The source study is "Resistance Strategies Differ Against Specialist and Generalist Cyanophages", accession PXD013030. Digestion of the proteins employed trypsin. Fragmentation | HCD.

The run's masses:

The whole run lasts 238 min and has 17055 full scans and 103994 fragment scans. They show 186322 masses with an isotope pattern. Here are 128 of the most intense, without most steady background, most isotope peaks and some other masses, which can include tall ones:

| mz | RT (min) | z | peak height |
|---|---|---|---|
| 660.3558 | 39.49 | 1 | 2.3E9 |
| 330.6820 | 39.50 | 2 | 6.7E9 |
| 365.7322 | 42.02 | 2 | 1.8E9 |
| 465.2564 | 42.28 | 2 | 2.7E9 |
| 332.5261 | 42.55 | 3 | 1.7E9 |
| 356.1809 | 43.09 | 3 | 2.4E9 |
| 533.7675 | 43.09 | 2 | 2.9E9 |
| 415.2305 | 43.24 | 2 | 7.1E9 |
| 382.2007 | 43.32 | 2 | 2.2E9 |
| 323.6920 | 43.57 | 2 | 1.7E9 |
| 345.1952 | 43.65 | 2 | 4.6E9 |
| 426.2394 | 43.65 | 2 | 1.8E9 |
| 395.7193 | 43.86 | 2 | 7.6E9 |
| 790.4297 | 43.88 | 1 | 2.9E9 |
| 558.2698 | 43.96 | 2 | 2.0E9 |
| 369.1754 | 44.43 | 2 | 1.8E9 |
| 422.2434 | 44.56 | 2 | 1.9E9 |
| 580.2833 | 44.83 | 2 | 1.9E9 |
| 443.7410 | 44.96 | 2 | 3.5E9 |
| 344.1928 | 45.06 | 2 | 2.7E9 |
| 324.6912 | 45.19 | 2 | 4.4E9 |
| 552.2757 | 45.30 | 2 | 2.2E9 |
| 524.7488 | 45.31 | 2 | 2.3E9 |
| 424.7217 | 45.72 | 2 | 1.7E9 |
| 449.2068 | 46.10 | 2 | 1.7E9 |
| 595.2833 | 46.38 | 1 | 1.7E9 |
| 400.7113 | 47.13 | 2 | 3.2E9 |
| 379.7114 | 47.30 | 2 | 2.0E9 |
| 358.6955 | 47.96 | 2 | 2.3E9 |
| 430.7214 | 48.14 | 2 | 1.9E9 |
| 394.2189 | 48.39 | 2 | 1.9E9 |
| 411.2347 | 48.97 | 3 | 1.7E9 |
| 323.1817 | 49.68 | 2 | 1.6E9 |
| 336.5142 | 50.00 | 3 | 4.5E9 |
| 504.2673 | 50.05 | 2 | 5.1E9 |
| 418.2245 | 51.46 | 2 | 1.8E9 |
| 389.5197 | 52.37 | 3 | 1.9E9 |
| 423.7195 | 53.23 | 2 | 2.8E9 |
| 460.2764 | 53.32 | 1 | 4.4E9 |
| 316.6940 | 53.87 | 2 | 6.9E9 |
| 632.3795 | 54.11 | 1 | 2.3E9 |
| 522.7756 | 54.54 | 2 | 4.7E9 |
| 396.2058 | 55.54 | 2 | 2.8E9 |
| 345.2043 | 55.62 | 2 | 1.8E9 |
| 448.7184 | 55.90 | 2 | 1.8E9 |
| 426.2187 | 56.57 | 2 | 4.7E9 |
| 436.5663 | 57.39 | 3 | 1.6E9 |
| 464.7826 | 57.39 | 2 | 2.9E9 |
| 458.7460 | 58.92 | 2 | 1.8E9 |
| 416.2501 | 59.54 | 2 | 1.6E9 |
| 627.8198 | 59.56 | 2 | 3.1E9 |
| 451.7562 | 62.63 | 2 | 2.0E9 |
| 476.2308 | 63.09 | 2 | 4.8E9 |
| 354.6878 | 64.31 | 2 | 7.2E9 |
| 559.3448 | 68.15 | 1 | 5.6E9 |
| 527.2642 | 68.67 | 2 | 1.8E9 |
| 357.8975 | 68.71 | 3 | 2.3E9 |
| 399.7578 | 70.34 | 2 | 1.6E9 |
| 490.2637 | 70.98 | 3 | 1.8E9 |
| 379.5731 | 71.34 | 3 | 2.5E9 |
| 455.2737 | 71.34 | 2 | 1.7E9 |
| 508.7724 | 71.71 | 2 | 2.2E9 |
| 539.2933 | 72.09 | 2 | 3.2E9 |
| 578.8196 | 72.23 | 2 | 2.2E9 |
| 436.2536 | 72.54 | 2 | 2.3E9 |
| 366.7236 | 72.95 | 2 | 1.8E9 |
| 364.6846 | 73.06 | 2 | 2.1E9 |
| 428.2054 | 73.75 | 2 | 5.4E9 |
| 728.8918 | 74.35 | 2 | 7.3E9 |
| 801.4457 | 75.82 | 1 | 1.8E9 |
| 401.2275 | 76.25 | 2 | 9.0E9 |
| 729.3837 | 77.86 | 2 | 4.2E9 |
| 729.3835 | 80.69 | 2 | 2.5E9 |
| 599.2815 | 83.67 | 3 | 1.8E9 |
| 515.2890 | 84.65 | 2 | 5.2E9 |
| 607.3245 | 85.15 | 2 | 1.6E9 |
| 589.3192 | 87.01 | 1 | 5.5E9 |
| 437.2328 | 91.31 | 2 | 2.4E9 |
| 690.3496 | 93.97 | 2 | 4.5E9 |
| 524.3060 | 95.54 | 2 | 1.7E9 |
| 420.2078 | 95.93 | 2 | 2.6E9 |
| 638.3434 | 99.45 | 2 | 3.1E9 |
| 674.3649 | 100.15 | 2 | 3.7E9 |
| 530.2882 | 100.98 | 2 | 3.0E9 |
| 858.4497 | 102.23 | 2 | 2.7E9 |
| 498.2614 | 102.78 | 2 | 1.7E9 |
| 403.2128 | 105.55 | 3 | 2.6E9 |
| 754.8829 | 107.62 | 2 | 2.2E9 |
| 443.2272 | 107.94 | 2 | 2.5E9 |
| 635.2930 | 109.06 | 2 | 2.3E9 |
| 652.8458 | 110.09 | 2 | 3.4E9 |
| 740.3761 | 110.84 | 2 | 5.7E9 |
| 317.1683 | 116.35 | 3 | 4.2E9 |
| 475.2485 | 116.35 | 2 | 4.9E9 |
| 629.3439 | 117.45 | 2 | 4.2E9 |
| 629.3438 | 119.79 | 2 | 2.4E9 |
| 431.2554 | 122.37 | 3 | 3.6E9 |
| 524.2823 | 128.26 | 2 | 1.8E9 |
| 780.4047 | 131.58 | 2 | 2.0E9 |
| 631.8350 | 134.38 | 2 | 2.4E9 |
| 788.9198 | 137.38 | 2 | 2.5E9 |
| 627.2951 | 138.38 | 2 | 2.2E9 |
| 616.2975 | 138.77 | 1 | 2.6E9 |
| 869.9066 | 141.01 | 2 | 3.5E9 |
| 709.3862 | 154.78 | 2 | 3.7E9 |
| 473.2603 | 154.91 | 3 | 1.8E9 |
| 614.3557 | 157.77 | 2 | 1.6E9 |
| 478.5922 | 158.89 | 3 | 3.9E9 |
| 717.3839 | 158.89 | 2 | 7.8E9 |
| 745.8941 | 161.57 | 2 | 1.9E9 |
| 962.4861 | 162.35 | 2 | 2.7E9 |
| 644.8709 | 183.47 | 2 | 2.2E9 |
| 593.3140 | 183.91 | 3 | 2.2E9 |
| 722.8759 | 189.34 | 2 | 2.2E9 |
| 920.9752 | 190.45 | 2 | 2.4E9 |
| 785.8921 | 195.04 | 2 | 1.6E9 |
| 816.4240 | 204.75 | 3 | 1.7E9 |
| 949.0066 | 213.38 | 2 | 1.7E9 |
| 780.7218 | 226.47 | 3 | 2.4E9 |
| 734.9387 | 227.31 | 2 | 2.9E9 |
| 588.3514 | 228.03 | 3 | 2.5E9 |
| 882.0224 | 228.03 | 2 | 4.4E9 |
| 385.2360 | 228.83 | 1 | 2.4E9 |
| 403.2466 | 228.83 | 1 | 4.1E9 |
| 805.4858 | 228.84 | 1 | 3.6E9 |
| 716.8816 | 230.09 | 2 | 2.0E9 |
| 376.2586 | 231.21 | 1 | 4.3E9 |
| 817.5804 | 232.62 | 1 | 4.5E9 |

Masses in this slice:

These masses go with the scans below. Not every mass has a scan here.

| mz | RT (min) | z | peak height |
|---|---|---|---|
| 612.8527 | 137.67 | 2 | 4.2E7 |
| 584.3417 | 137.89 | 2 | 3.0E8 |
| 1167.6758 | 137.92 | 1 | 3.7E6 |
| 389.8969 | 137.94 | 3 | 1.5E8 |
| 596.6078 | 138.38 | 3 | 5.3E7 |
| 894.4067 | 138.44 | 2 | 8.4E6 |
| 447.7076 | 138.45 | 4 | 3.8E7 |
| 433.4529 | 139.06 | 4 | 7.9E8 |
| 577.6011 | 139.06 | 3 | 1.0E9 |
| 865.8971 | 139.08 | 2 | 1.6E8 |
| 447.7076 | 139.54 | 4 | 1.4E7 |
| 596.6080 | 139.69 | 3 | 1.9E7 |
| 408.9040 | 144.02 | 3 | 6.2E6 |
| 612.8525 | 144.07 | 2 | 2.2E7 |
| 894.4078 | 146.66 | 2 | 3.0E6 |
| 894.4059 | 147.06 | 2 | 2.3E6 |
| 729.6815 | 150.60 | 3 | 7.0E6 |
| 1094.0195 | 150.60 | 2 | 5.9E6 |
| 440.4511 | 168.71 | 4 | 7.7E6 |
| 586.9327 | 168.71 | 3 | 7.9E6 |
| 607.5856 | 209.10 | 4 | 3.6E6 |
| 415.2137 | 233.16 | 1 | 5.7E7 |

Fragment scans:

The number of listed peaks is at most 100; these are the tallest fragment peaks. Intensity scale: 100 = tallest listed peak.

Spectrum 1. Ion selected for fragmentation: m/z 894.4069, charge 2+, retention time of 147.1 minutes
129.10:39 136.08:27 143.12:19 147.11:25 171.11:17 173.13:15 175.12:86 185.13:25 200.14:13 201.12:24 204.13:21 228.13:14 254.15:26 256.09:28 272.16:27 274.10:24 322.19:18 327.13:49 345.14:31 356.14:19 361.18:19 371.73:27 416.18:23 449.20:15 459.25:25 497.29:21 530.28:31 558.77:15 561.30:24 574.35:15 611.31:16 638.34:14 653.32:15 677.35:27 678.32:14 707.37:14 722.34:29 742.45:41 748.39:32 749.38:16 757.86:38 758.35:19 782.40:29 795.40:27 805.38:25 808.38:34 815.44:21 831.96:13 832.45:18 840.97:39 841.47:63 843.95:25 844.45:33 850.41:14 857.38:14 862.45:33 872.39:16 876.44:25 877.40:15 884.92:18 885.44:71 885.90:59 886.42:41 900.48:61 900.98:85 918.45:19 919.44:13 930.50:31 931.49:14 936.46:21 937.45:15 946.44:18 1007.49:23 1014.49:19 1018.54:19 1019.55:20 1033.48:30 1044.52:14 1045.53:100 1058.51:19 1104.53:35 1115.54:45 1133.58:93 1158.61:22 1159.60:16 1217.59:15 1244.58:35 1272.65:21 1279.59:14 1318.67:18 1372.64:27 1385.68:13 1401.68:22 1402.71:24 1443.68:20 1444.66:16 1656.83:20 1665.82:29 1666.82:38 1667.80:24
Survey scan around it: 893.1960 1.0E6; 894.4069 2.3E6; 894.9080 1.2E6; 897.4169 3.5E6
Rank 1: [Carbamidomethyl]-DTAAQETEHAFAHFR
How sure: uncertain
Next best: D[Carbamidomethyl]TAAQETEHAFAHFR (outside chance)
The fragments leave the site open.
Assigned peaks (first sequence):
ion	m/z
y1	175.12
b2-H2O	256.09
b2	274.10
y2	322.19
b3-H2O	327.13
b3	345.14
b4	416.18
y3	459.25
y4	530.28
y5	677.35
y11-NH3^2	678.32
y12^2	722.34
y6	748.39
y13^2	757.86
y14^2	808.38
y7	885.44
precursor-NH3^2	885.90
y8	1014.49
y9	1115.54
y10	1244.58
y11	1372.64
y12	1443.68

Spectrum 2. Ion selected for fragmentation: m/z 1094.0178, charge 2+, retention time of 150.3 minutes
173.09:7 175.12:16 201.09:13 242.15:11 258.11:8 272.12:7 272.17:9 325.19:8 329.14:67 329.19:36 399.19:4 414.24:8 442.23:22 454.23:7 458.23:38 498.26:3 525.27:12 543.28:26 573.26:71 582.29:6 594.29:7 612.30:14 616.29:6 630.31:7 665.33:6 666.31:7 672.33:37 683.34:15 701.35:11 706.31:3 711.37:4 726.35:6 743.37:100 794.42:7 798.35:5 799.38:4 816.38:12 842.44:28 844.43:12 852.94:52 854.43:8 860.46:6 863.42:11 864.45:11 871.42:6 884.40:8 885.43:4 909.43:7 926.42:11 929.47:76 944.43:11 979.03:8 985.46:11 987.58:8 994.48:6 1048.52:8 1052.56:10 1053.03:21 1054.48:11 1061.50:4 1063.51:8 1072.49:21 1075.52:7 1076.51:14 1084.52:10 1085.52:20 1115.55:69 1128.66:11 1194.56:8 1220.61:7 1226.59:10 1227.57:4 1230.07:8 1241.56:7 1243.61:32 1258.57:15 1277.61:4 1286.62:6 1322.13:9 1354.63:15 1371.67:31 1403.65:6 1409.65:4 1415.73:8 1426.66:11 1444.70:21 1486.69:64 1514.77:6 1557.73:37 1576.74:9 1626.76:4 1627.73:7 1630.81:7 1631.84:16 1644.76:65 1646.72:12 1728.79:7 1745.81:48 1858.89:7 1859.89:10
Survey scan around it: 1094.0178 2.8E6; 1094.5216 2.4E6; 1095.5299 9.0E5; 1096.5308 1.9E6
Rank 1: AEQLTSADQQWSVAVDEGPR
How sure: secure
Next best: none
Assigned peaks:
ion	m/z
a2	173.09
y1	175.12
b2	201.09
int(QL)	242.15
int(EQ)	258.11
y2	272.17
b3	329.14
y3	329.19
a4	414.24
b4	442.23
y4	458.23
b5-H2O	525.27
b5	543.28
y5	573.26
b6-H2O	612.30
b6	630.31
y6	672.33
b7-H2O	683.34
b7	701.35
y7	743.37
y8	842.44
b9-H2O	926.42
y9	929.47
b9	944.43
y18-NH3^2	985.46
b10-H2O	1054.48
b10	1072.49
precursor-NH3^2	1085.52
y10	1115.55
y11-NH3	1226.59
y11	1243.61
b11	1258.57
y12-NH3	1354.63
y12	1371.67
b13-H2O	1426.66
y13	1486.69
y14	1557.73
y15-H2O	1626.76
y15-NH3	1627.73
y15	1644.76
y16-NH3	1728.79
y16	1745.81
y17	1858.89
y17+i	1859.89

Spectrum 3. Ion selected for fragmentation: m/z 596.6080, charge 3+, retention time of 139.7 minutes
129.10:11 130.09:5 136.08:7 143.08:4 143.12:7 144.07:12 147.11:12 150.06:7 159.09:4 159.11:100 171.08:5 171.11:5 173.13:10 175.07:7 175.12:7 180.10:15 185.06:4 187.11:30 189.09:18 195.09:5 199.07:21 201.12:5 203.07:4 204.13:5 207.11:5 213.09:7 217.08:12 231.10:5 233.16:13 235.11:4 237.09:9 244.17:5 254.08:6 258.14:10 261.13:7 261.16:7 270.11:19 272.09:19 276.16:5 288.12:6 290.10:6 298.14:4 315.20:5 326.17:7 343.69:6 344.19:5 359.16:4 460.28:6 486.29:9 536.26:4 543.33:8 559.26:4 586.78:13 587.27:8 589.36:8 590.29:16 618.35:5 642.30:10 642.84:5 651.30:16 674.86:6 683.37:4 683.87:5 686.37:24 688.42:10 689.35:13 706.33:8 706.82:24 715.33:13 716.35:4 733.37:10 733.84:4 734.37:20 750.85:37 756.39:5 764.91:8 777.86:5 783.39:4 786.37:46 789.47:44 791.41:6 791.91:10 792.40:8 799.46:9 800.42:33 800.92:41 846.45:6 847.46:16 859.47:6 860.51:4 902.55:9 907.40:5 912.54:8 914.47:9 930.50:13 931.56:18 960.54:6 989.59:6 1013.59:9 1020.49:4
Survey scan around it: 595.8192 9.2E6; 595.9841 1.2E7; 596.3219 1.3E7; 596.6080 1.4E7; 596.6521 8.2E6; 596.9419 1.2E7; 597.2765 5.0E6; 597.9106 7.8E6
Rank 1: DTAAQETEHAFAH[Carbamidomethyl]FR
How sure: favoured
Next best: none
Assigned peaks:
ion	m/z
y1	175.12
a2	189.09
b2-H2O	199.07
b2	217.08
b3-H2O	270.11
b3	288.12
b4	359.16
y8^2	536.26
y9^2	586.78
y10-H2O^2	642.30
y10^2	651.30
y11-H2O^2	706.33
y11-NH3^2	706.82
y11^2	715.33
y5	734.37
y12^2	750.85
y13-NH3^2	777.86
y13^2	786.37

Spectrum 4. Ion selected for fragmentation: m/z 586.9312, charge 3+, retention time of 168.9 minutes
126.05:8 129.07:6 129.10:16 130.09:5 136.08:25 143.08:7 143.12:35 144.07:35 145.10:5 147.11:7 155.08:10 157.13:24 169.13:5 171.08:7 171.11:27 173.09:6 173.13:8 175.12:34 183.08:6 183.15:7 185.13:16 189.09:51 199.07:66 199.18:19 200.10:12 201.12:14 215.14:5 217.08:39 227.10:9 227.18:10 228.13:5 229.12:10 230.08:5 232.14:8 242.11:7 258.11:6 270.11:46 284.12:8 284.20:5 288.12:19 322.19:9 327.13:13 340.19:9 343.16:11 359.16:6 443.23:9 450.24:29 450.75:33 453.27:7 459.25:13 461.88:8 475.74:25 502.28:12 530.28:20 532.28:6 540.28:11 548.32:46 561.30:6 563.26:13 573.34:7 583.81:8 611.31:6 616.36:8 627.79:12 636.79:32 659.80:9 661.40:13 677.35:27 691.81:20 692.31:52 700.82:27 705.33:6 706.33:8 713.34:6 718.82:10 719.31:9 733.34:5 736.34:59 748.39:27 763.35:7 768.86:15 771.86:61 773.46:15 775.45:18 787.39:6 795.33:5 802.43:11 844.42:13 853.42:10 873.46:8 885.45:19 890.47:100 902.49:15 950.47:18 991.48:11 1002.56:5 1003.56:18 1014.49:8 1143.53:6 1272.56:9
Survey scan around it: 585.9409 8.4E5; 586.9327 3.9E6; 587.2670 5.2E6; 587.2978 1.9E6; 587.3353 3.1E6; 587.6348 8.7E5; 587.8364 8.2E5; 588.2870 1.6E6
Rank 1: DTAAQET[Formyl]EHAFAHFR
How sure: probable
Next best: none
Assigned peaks:
ion	m/z
int(AA)	143.08
int(TA-CO)	145.10
int(TA-H2O)	155.08
int(TA)	173.09
y1	175.12
a2	189.09
b2-H2O	199.07
int(AQ)	200.10
b2	217.08
int(QE)	258.11
b3-H2O	270.11
b3	288.12
y2	322.19
b4	359.16
y7^2	443.23
y3	459.25
y4	530.28
y9-H2O^2	563.26
y10-H2O^2	627.79
y10^2	636.79
y5	677.35
y11-H2O^2	691.81
y11-NH3^2	692.31
y11^2	700.82
y12^2	736.34
y6	748.39
y13^2	771.86
y7	885.45
y8	1014.49
y9	1143.53

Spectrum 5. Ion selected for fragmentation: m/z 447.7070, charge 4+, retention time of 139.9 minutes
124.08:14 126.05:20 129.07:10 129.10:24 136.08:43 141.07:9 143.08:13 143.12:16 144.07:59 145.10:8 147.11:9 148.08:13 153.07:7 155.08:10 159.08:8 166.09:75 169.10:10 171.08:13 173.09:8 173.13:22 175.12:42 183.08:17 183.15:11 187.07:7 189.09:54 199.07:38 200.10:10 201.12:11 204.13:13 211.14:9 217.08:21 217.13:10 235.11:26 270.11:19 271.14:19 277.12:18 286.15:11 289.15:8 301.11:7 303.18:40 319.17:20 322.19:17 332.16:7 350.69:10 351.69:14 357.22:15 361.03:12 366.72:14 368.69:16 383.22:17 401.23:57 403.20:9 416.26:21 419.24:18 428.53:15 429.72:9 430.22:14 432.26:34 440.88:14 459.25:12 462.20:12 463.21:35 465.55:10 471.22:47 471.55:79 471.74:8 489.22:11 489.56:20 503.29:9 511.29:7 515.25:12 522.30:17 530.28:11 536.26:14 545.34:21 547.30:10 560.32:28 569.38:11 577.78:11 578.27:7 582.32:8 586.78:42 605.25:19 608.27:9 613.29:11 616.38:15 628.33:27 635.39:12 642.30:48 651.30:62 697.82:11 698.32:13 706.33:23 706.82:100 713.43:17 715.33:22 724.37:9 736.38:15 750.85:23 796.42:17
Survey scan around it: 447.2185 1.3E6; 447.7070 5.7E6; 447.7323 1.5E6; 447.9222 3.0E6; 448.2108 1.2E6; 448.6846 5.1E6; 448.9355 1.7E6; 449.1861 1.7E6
Compared with scan 4, this peptide measures about 29.03 Da heavier. Recurring here: scan 4's b2, y1, y2, y3 and y4. Shifted by that mass, divided by the ion's charge: that scan's y10^2 to 651.30, y11^2 to 715.33, y12^2 to 750.85.
Rank 1: DTAAQETEH[Carbamidomethyl]AFAHFR
How sure: favoured
Next best: none
Assigned peaks:
ion	m/z
y1	175.12
a2	189.09
b2-H2O	199.07
b2	217.08
b3-H2O	270.11
y2	322.19
y3	459.25
y7^2	471.74
y4	530.28
y8^2	536.26
y9-H2O^2	577.78
y9-NH3^2	578.27
y9^2	586.78
y10-H2O^2	642.30
y10^2	651.30
y11-H2O^2	706.33
y11-NH3^2	706.82
y11^2	715.33
y12^2	750.85

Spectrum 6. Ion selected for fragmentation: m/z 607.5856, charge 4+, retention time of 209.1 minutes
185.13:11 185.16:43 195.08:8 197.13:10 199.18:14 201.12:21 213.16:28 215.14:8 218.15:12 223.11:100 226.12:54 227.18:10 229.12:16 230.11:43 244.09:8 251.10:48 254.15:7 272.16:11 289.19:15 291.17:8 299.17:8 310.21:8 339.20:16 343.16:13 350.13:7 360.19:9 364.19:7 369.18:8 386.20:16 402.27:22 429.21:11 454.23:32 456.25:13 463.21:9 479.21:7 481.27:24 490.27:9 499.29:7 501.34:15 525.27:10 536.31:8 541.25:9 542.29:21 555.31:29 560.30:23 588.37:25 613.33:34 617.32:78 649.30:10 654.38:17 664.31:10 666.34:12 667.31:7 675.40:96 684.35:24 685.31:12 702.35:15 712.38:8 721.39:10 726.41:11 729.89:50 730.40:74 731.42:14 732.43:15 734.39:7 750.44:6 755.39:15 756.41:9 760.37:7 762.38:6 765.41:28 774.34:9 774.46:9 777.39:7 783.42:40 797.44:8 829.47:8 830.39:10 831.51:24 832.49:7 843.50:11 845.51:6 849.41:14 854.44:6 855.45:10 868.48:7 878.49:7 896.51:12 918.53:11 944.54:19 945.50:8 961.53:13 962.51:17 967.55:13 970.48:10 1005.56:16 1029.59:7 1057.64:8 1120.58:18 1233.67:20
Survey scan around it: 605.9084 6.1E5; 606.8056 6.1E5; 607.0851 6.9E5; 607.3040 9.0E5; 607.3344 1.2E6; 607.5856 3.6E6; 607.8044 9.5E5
Rank 1: LVAGDVVELAPQLDSSGVSSVLAAK isolated at M+2
How sure: secure
Next best: none
Assigned peaks:
ion	m/z
a2	185.16
y2-NH3	201.12
b2	213.16
y2	218.15
int(AGD)	244.09
y3-NH3	272.16
y3	289.19
int(PQL)	339.20
int(VAGD)	343.16
y4	402.27
int(PQLD)	454.23
b5	456.25
y5	501.34
b6	555.31
y6	588.37
b7	654.38
y7	675.40
y15-NH3^2	721.39
y15^2	729.89
y16-H2O^2	756.41
y16^2	765.41
y8	774.46
b8	783.42
b9-H2O	878.49
b9	896.51
y10	918.53
b10	967.55
y11	1005.56
y12	1120.58
y13	1233.67

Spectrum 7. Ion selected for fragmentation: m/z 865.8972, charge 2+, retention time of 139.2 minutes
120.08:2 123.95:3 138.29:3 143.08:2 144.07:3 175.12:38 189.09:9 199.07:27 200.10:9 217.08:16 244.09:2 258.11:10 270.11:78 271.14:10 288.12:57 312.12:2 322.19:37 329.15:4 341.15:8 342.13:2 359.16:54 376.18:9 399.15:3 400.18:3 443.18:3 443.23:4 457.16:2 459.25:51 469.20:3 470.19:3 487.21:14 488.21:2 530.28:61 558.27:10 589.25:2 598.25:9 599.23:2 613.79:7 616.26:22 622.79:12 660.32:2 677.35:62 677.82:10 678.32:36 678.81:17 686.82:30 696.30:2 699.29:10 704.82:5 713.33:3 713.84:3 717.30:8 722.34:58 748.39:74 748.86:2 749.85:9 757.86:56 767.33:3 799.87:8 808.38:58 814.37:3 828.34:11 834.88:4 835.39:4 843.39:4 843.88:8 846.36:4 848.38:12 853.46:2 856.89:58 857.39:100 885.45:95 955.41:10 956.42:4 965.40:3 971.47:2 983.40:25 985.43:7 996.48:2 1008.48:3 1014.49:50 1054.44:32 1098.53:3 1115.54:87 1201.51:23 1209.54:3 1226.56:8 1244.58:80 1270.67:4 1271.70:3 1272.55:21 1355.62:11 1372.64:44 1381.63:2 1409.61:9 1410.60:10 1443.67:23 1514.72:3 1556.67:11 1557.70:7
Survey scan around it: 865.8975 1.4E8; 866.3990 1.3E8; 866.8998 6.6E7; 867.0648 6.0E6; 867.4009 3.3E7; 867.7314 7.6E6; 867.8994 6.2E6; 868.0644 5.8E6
Relative to scan 4, the neutral mass is about 27.99 Da lighter. The peaks in common include that scan's y2, y3, y4, y5, y6, y7, y7^2 and y8. Shifted by that mass, divided by the ion's charge: scan 4's y9 to 1115.54, y10^2 to 622.79, y11^2 to 686.82, y12^2 to 722.34, y13^2 to 757.86.
Rank 1: DTAAQETEHAFAHFR
How sure: secure
Next best: none
Assigned peaks:
ion	m/z
imm F	120.08
int(AA)	143.08
y1	175.12
a2	189.09
b2-H2O	199.07
int(AQ)	200.10
b2	217.08
int(QE)	258.11
b3-H2O	270.11
int(AAQ)	271.14
b3	288.12
y2	322.19
int(AQE)	329.15
b4-H2O	341.15
b4	359.16
int(AAQE)	400.18
y7^2	443.23
y3	459.25
b5-H2O	469.20
b5-NH3	470.19
b5	487.21
y4	530.28
y9^2	558.27
b6-H2O	598.25
b6-NH3	599.23
y10-H2O^2	613.79
b6	616.26
y10^2	622.79
y5	677.35
y11-H2O^2	677.82
y11^2	686.82
b13-H2O^2	696.30
b7-H2O	699.29
y12-H2O^2	713.33
b7	717.30
y12^2	722.34
y6	748.39
y13-H2O^2	748.86
y13^2	757.86
y14-NH3^2	799.87
y14^2	808.38
b8-H2O	828.34
precursor-H2O^2	856.89
precursor-NH3^2	857.39
y7	885.45
a9	955.41
b9-H2O	965.40
b9	983.40
y8-H2O	996.48
y8	1014.49
b10	1054.44
y9	1115.54
b11	1201.51
y10	1244.58
b12	1272.55
y11-NH3	1355.62
y11	1372.64
b13	1409.61
b13+i	1410.60
y12	1443.67
y13	1514.72
b14	1556.67

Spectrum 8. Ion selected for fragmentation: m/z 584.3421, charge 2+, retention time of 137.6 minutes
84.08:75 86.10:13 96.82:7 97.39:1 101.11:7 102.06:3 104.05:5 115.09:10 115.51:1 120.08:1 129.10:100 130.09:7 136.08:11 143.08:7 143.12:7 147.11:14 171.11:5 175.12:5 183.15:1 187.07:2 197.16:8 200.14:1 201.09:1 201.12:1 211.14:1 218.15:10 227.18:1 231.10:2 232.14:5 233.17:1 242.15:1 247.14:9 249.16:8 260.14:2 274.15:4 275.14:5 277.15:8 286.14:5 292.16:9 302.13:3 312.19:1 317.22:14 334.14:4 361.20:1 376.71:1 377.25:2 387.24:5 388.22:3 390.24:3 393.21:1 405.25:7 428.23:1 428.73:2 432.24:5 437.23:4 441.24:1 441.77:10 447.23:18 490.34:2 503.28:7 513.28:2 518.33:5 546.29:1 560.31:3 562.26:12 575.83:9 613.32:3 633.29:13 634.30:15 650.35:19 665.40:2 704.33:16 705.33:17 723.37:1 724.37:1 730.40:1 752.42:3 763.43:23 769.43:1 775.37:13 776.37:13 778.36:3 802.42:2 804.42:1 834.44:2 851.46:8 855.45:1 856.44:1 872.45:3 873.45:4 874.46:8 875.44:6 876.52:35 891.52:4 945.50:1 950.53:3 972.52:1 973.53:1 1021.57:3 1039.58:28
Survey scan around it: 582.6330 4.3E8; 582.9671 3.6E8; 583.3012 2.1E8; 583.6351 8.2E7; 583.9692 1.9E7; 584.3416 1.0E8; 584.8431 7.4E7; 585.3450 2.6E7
Rank 1: KYLLFADVAK
How sure: secure
Next best: none
Assigned peaks:
ion	m/z
imm K-NH3	84.08
imm L/I	86.10
a1	101.11
imm F	120.08
y1-H2O	129.10
y1-NH3	130.09
imm Y	136.08
y1	147.11
y2-H2O	200.14
y2-NH3	201.12
y2	218.15
b2-H2O	274.15
b2-NH3	275.14
int(ADV)	286.14
b2	292.16
y3	317.22
int(FAD)	334.14
a3	377.25
b3-H2O	387.24
b3-NH3	388.22
int(YLL)	390.24
y4	432.24
a4	490.34
y5	503.28
b4	518.33
precursor-NH3^2	575.83
y6	650.35
b5	665.40
y7	763.43
b7-NH3	834.44
b7	851.46
y8	876.52
b8	950.53
b9	1021.57
y9	1039.58

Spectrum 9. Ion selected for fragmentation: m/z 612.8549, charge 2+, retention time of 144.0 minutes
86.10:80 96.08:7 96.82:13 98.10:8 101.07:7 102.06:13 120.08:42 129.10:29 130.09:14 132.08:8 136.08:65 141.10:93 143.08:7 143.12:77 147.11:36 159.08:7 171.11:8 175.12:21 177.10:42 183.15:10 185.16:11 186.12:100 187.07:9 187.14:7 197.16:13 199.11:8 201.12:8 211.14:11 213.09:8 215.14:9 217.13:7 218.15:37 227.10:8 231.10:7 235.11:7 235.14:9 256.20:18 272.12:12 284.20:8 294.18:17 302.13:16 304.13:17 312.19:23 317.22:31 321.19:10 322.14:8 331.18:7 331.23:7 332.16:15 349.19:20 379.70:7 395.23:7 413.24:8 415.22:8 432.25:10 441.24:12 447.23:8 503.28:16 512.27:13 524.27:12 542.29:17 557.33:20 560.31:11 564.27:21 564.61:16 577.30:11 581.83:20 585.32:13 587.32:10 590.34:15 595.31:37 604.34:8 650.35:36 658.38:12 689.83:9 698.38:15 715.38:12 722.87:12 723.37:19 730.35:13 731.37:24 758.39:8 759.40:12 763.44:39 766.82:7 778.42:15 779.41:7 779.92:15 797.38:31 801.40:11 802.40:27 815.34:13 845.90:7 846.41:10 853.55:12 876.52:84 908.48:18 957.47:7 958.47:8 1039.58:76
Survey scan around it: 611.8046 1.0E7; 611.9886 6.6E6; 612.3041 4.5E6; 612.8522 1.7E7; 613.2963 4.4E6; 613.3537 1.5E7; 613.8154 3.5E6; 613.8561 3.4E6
Against scan 8, the neutral mass is about 57.03 Da heavier. Recurring here: that scan's y2, y3, y4, y5, y6, y7, y8 and y9. Shifted by that mass: scan 8's b2 to 349.19, b7 to 908.48.
Rank 1: [Carbamidomethyl]-KYLLFADVAK
How sure: probable
Next best: none
Assigned peaks:
ion	m/z
imm L/I	86.10
imm F	120.08
y1-H2O	129.10
y1-NH3	130.09
imm Y	136.08
y1	147.11
b1	186.12
y2-NH3	201.12
y2	218.15
y3	317.22
a2	321.19
b2-H2O	331.18
b2-NH3	332.16
b2	349.19
y4-NH3	415.22
y4	432.25
y5	503.28
precursor-NH3^2	604.34
y6	650.35
y7	763.44
y8	876.52
b7	908.48
y9	1039.58

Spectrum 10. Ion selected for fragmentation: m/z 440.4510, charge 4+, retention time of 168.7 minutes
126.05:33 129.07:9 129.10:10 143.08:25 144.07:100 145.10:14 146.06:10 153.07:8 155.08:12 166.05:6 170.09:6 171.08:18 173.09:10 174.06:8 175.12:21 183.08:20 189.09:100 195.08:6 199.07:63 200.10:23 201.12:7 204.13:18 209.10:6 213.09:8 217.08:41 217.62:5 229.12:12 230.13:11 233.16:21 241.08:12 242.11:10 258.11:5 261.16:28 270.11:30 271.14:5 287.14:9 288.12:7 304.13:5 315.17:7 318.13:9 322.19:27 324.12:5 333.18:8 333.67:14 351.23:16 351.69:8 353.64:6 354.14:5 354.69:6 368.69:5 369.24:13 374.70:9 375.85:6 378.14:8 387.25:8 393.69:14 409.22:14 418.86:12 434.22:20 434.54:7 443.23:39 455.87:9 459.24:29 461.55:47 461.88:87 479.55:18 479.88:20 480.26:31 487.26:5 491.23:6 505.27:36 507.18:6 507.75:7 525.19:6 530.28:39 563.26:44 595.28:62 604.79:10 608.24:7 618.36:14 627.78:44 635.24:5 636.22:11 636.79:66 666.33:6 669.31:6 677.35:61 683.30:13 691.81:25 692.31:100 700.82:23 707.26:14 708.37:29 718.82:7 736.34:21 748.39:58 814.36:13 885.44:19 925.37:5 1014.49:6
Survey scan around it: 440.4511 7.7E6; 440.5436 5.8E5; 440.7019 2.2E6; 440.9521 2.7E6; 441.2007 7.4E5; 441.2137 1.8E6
Same neutral mass as scan 4, at another charge and at about the same time. Shared peaks include scan 4's y5, y6, y7, y7^2, y8, y10^2, y11^2 and y12^2.
Rank 1: DTAAQET[Formyl]EHAFAHFR
How sure: probable
Next best: none
Assigned peaks:
ion	m/z
int(AA)	143.08
int(TA-CO)	145.10
int(TA-H2O)	155.08
int(TA)	173.09
y1	175.12
a2	189.09
b2-H2O	199.07
int(AQ)	200.10
int(HA)	209.10
b2	217.08
y3^2	230.13
int(QE)	258.11
b3-H2O	270.11
int(AAQ)	271.14
b3	288.12
y2	322.19
y6^2	374.70
y7^2	443.23
y3	459.24
y12^3	491.23
y8^2	507.75
int(ET[Formyl]EH)	525.19
y4	530.28
y9-H2O^2	563.26
y10-H2O^2	627.78
y10^2	636.79
y5	677.35
y11-H2O^2	691.81
y11-NH3^2	692.31
y11^2	700.82
y12^2	736.34
y6	748.39
y7	885.44
y8	1014.49

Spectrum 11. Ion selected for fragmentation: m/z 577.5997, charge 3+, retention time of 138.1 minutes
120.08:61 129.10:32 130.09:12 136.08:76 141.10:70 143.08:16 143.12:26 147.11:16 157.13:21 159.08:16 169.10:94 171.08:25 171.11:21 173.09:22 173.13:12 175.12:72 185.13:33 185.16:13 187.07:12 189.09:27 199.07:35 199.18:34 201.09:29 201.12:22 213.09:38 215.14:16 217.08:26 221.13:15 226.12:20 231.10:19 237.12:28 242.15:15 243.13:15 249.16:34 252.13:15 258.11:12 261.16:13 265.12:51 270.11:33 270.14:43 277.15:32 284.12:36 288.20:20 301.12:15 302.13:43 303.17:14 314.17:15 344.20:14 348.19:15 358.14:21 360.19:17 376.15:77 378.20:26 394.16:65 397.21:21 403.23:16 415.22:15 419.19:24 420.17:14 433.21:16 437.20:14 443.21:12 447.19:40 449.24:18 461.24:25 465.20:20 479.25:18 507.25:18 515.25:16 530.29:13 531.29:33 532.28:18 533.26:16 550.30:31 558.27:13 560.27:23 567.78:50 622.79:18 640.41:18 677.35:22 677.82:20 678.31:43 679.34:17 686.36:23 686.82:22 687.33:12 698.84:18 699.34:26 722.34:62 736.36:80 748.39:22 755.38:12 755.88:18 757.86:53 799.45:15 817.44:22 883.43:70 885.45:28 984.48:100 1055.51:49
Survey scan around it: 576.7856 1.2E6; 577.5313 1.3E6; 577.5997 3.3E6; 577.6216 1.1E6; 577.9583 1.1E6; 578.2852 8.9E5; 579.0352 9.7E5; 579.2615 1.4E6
Same neutral mass as scan 7, in a different charge state. Recurring here: that scan's y5, y6, y7, y9^2, y10^2, y11^2, y12^2 and y13^2.
Rank 1: DTAAQETEHAFAHFR
How sure: secure
Next best: none
Assigned peaks:
ion	m/z
imm F	120.08
y1	175.12
a2	189.09
b2-H2O	199.07
b2	217.08
b3-H2O	270.11
y4	530.29
y9^2	558.27
y10^2	622.79
y5	677.35
y11-H2O^2	677.82
y11-NH3^2	678.31
y11^2	686.82
y12^2	722.34
y6	748.39
y13^2	757.86
y7	885.45

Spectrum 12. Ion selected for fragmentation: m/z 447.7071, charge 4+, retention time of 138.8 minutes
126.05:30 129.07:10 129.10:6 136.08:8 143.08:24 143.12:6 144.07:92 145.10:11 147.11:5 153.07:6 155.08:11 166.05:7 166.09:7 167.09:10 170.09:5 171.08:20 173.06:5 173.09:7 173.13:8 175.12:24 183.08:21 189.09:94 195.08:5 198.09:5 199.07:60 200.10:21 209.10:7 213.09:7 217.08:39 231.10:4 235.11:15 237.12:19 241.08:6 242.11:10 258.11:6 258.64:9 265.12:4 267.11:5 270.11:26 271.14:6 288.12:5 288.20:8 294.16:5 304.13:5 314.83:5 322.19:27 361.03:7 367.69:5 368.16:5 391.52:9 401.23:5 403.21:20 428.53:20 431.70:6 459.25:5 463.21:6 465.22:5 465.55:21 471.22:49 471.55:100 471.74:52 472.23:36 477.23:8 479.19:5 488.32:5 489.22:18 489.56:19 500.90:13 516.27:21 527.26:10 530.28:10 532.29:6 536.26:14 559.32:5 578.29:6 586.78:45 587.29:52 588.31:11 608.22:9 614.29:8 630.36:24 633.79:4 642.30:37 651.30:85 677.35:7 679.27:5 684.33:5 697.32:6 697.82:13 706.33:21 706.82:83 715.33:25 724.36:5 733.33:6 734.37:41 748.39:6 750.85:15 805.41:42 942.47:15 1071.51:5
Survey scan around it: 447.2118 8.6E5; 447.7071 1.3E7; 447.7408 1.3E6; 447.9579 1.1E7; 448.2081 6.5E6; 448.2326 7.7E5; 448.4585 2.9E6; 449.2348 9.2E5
Relative to scan 7, this peptide measures about 57.02 Da heavier. Recurring here: scan 7's b2, b3, y1 and y2. Moved by the same mass, divided by the ion's charge: scan 7's y3 to 516.27, y5 to 734.37, y6 to 805.41, y7 to 942.47, y7^2 to 471.74.
Rank 1: DTAAQETEHAFAH[Carbamidomethyl]FR
How sure: probable
Next best: none
Assigned peaks:
ion	m/z
int(AA)	143.08
int(TA-CO)	145.10
int(TA-H2O)	155.08
int(TA)	173.09
y1	175.12
a2	189.09
b2-H2O	199.07
int(AQ)	200.10
int(HA)	209.10
int(ET-H2O)	213.09
b2	217.08
int(ET)	231.10
int(QE)	258.11
y3^2	258.64
int(EH)	267.11
b3-H2O	270.11
int(AAQ)	271.14
b3	288.12
y4^2	294.16
y7^3	314.83
y2	322.19
y5^2	367.69
int(TEH)	368.16
y9^3	391.52
y6^2	403.21
y7^2	471.74
y11^3	477.23
y12^3	500.90
y3	516.27
y8-H2O^2	527.26
y8^2	536.26
y9^2	586.78
y10-H2O^2	642.30
y10^2	651.30
y11-H2O^2	706.33
y11-NH3^2	706.82
y11^2	715.33
y5	734.37
y12^2	750.85
y6	805.41
y7	942.47
y8	1071.51

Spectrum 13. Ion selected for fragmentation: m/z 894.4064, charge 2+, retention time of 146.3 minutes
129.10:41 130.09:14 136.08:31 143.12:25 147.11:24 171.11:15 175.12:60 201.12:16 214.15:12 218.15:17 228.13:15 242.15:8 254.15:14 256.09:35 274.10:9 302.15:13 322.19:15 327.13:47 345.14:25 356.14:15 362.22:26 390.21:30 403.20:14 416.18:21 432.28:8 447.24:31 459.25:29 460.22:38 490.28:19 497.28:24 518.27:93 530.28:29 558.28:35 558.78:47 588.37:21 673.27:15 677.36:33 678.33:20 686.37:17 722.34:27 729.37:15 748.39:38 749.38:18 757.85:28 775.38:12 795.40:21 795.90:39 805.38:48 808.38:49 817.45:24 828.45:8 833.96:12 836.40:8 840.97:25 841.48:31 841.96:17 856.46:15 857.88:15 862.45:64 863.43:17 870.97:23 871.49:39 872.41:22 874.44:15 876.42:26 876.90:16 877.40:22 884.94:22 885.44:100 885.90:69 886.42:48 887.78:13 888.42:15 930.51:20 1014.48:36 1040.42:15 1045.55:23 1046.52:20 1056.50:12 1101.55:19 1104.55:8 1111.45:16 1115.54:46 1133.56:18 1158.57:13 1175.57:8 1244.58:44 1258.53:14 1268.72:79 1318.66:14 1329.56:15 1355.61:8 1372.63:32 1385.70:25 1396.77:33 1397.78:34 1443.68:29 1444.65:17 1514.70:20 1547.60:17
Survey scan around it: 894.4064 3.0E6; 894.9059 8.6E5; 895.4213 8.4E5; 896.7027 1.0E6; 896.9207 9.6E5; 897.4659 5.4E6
Compared with scan 7, the neutral mass is about 57.02 Da heavier. Recurring here: scan 7's y9^2, y10, y11, y12, y12^2, y13, y13^2 and y14^2. Shifted by that mass: that scan's b2 to 274.10, b3 to 345.14, b4 to 416.18, b6 to 673.27, b9 to 1040.42.
Rank 1: [Carbamidomethyl]-DTAAQETEHAFAHFR
How sure: uncertain
Next best: D[Carbamidomethyl]TAAQETEHAFAHFR (outside chance)
The fragments leave the site open.
Assigned peaks (first sequence):
ion	m/z
y1	175.12
b2-H2O	256.09
b2	274.10
y2	322.19
b3-H2O	327.13
b3	345.14
b4	416.18
y3	459.25
y4	530.28
y9^2	558.28
y9^2+i	558.78
b6	673.27
y5	677.36
y12^2	722.34
y6	748.39
y13^2	757.85
y14^2	808.38
y7	885.44
precursor-NH3^2	885.90
y8	1014.48
b9	1040.42
b10	1111.45
y9	1115.54
y10	1244.58
b11	1258.53
b12	1329.56
y11-NH3	1355.61
y11	1372.63
y12	1443.68
y13	1514.70

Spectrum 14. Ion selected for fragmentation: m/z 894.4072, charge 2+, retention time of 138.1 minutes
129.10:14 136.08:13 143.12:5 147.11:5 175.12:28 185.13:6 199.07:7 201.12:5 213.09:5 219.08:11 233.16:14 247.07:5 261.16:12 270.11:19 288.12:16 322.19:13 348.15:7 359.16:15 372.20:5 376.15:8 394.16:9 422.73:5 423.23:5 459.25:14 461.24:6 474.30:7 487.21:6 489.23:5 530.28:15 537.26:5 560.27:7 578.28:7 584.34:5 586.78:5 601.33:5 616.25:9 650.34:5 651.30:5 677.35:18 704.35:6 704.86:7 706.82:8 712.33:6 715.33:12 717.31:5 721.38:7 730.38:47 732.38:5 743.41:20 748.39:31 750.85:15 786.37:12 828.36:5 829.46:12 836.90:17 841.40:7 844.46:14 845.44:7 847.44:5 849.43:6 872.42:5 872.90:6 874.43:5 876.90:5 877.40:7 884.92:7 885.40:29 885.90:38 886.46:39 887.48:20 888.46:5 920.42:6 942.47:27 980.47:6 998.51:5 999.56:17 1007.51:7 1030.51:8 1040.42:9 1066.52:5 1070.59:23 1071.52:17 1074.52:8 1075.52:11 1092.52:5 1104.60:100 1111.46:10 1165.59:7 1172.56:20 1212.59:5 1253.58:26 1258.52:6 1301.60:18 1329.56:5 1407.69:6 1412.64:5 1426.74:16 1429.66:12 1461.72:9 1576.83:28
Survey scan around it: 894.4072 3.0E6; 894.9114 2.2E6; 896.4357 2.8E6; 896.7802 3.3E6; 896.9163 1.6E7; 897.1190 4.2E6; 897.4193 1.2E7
The same neutral mass as scan 12, at another charge. A modification may sit on another residue here, which would move the fragments between the two sites. Recurring here: scan 12's y1, y2, y7, y8, y9^2, y10^2, y11^2 and y12^2.
Rank 1: DTAAQETEH[Carbamidomethyl]AFAHFR
How sure: probable
Next best: none
Assigned peaks:
ion	m/z
y1	175.12
b2-H2O	199.07
b3-H2O	270.11
b3	288.12
y2	322.19
b4	359.16
y3	459.25
b5	487.21
y4	530.28
y9^2	586.78
b6	616.25
y10^2	651.30
y5	677.35
y11-NH3^2	706.82
y11^2	715.33
b7	717.31
y6	748.39
y12^2	750.85
y13^2	786.37
y14^2	836.90
precursor-H2O^2	885.40
precursor-NH3^2	885.90
y7	942.47
b9	1040.42
y8	1071.52
b10	1111.46
y9	1172.56
b11	1258.52
y10	1301.60
b12	1329.56
y11-NH3	1412.64
y11	1429.66

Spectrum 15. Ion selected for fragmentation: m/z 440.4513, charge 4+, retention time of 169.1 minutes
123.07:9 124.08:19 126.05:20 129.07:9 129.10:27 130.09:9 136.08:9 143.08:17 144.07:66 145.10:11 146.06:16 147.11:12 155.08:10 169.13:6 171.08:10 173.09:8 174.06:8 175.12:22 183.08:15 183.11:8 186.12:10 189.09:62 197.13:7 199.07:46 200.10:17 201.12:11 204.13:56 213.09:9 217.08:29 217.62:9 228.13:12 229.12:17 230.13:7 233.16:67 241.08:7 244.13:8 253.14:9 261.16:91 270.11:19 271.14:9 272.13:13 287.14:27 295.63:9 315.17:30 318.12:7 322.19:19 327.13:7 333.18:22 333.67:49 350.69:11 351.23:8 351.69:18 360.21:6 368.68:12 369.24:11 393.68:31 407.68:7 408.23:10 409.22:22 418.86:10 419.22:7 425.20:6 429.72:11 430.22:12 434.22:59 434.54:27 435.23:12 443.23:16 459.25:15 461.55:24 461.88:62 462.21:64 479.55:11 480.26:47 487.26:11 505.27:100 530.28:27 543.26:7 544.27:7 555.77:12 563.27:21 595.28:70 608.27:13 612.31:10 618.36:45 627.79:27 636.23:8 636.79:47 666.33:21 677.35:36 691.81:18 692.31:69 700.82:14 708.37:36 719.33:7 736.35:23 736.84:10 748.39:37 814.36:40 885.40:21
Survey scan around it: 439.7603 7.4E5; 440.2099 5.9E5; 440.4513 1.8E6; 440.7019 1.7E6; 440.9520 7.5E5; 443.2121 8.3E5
The same precursor as scan 10 and at about the same time. The peaks in common include that scan's y3, y3^2, y4, y5, y6, y7^2, y10^2 and y11^2.
Rank 1: DTAAQET[Formyl]EHAFAHFR
How sure: probable
Next best: none
Assigned peaks:
ion	m/z
y1	175.12
a2	189.09
b2-H2O	199.07
b2	217.08
y3^2	230.13
int(TAA)	244.13
b3-H2O	270.11
int(AAQ)	271.14
y2	322.19
y7^2	443.23
y3	459.25
y4	530.28
y9-H2O^2	563.27
y10-H2O^2	627.79
y10^2	636.79
y5	677.35
y11-H2O^2	691.81
y11-NH3^2	692.31
y11^2	700.82
y6	748.39

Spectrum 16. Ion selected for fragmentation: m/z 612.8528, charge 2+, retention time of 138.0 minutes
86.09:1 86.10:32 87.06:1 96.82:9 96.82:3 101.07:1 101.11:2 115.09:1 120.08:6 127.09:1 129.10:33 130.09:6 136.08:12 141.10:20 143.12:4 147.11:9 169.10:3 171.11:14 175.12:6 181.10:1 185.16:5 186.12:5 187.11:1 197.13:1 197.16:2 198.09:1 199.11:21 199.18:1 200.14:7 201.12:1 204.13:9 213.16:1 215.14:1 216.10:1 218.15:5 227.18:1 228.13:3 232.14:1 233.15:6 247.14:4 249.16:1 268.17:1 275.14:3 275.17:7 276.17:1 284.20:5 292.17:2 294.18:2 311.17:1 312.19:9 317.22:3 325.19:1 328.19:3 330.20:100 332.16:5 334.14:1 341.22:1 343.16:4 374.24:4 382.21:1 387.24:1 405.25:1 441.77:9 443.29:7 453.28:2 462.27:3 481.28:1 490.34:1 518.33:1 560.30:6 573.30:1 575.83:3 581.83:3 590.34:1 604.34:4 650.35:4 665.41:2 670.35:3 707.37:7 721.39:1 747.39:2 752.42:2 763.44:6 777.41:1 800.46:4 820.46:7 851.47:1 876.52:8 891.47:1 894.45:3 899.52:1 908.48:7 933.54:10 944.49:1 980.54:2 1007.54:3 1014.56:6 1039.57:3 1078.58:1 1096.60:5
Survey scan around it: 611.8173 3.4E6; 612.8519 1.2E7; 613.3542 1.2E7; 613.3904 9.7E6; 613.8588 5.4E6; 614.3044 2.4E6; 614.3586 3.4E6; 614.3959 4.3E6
Same precursor as scan 9, but 6 min earlier. A modification may sit on another residue here, which would move the fragments between the two sites. Recurring here: that scan's b7, y1, y2 and y3.
Rank 1: KYLLFAD[Carbamidomethyl]VAK
How sure: favoured
Next best: none
Assigned peaks:
ion	m/z
imm L/I	86.10
a1	101.11
imm F	120.08
y1-H2O	129.10
y1-NH3	130.09
imm Y	136.08
y1	147.11
y2-H2O	200.14
y2-NH3	201.12
y2	218.15
b2-NH3	275.14
b2	292.17
y3	317.22
int(AD[Carbamidomethyl]V)	343.16
int(LLF)	374.24
b3-H2O	387.24
b3	405.25
b4	518.33
y5	560.30
precursor-NH3^2	604.34
b5	665.41
y6	707.37
y7	820.46
b7-NH3	891.47
b7	908.48
y8	933.54
b8	1007.54
b9	1078.58
y9	1096.60

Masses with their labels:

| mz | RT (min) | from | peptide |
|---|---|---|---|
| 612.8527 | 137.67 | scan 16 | KYLLFAD[Carbamidomethyl]VAK (uncertain) |
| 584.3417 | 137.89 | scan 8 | KYLLFADVAK |
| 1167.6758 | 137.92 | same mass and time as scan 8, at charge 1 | KYLLFADVAK |
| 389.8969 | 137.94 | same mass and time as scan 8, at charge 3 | KYLLFADVAK |
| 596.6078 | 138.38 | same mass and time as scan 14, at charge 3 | DTAAQETEH[Carbamidomethyl]AFAHFR |
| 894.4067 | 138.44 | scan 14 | DTAAQETEH[Carbamidomethyl]AFAHFR |
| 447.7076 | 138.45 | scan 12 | DTAAQETEHAFAH[Carbamidomethyl]FR |
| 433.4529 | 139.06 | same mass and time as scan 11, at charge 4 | DTAAQETEHAFAHFR |
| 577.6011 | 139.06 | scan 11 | DTAAQETEHAFAHFR |
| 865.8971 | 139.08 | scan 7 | DTAAQETEHAFAHFR |
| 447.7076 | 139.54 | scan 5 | DTAAQETEH[Carbamidomethyl]AFAHFR (uncertain) |
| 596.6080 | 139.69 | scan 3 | DTAAQETEHAFAH[Carbamidomethyl]FR (uncertain) |
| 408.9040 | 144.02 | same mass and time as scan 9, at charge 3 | [Carbamidomethyl]-KYLLFADVAK |
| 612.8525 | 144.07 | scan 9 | [Carbamidomethyl]-KYLLFADVAK |
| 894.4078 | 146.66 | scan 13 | [Carbamidomethyl]-DTAAQETEHAFAHFR (site uncertain) |
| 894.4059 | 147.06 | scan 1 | [Carbamidomethyl]-DTAAQETEHAFAHFR (site uncertain) |
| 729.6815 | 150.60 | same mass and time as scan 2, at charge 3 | AEQLTSADQQWSVAVDEGPR |
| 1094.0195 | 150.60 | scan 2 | AEQLTSADQQWSVAVDEGPR |
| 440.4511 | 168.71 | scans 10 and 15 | DTAAQET[Formyl]EHAFAHFR |
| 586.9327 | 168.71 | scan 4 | DTAAQET[Formyl]EHAFAHFR |
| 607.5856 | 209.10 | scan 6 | LVAGDVVELAPQLDSSGVSSVLAAK isolated at M+2 |
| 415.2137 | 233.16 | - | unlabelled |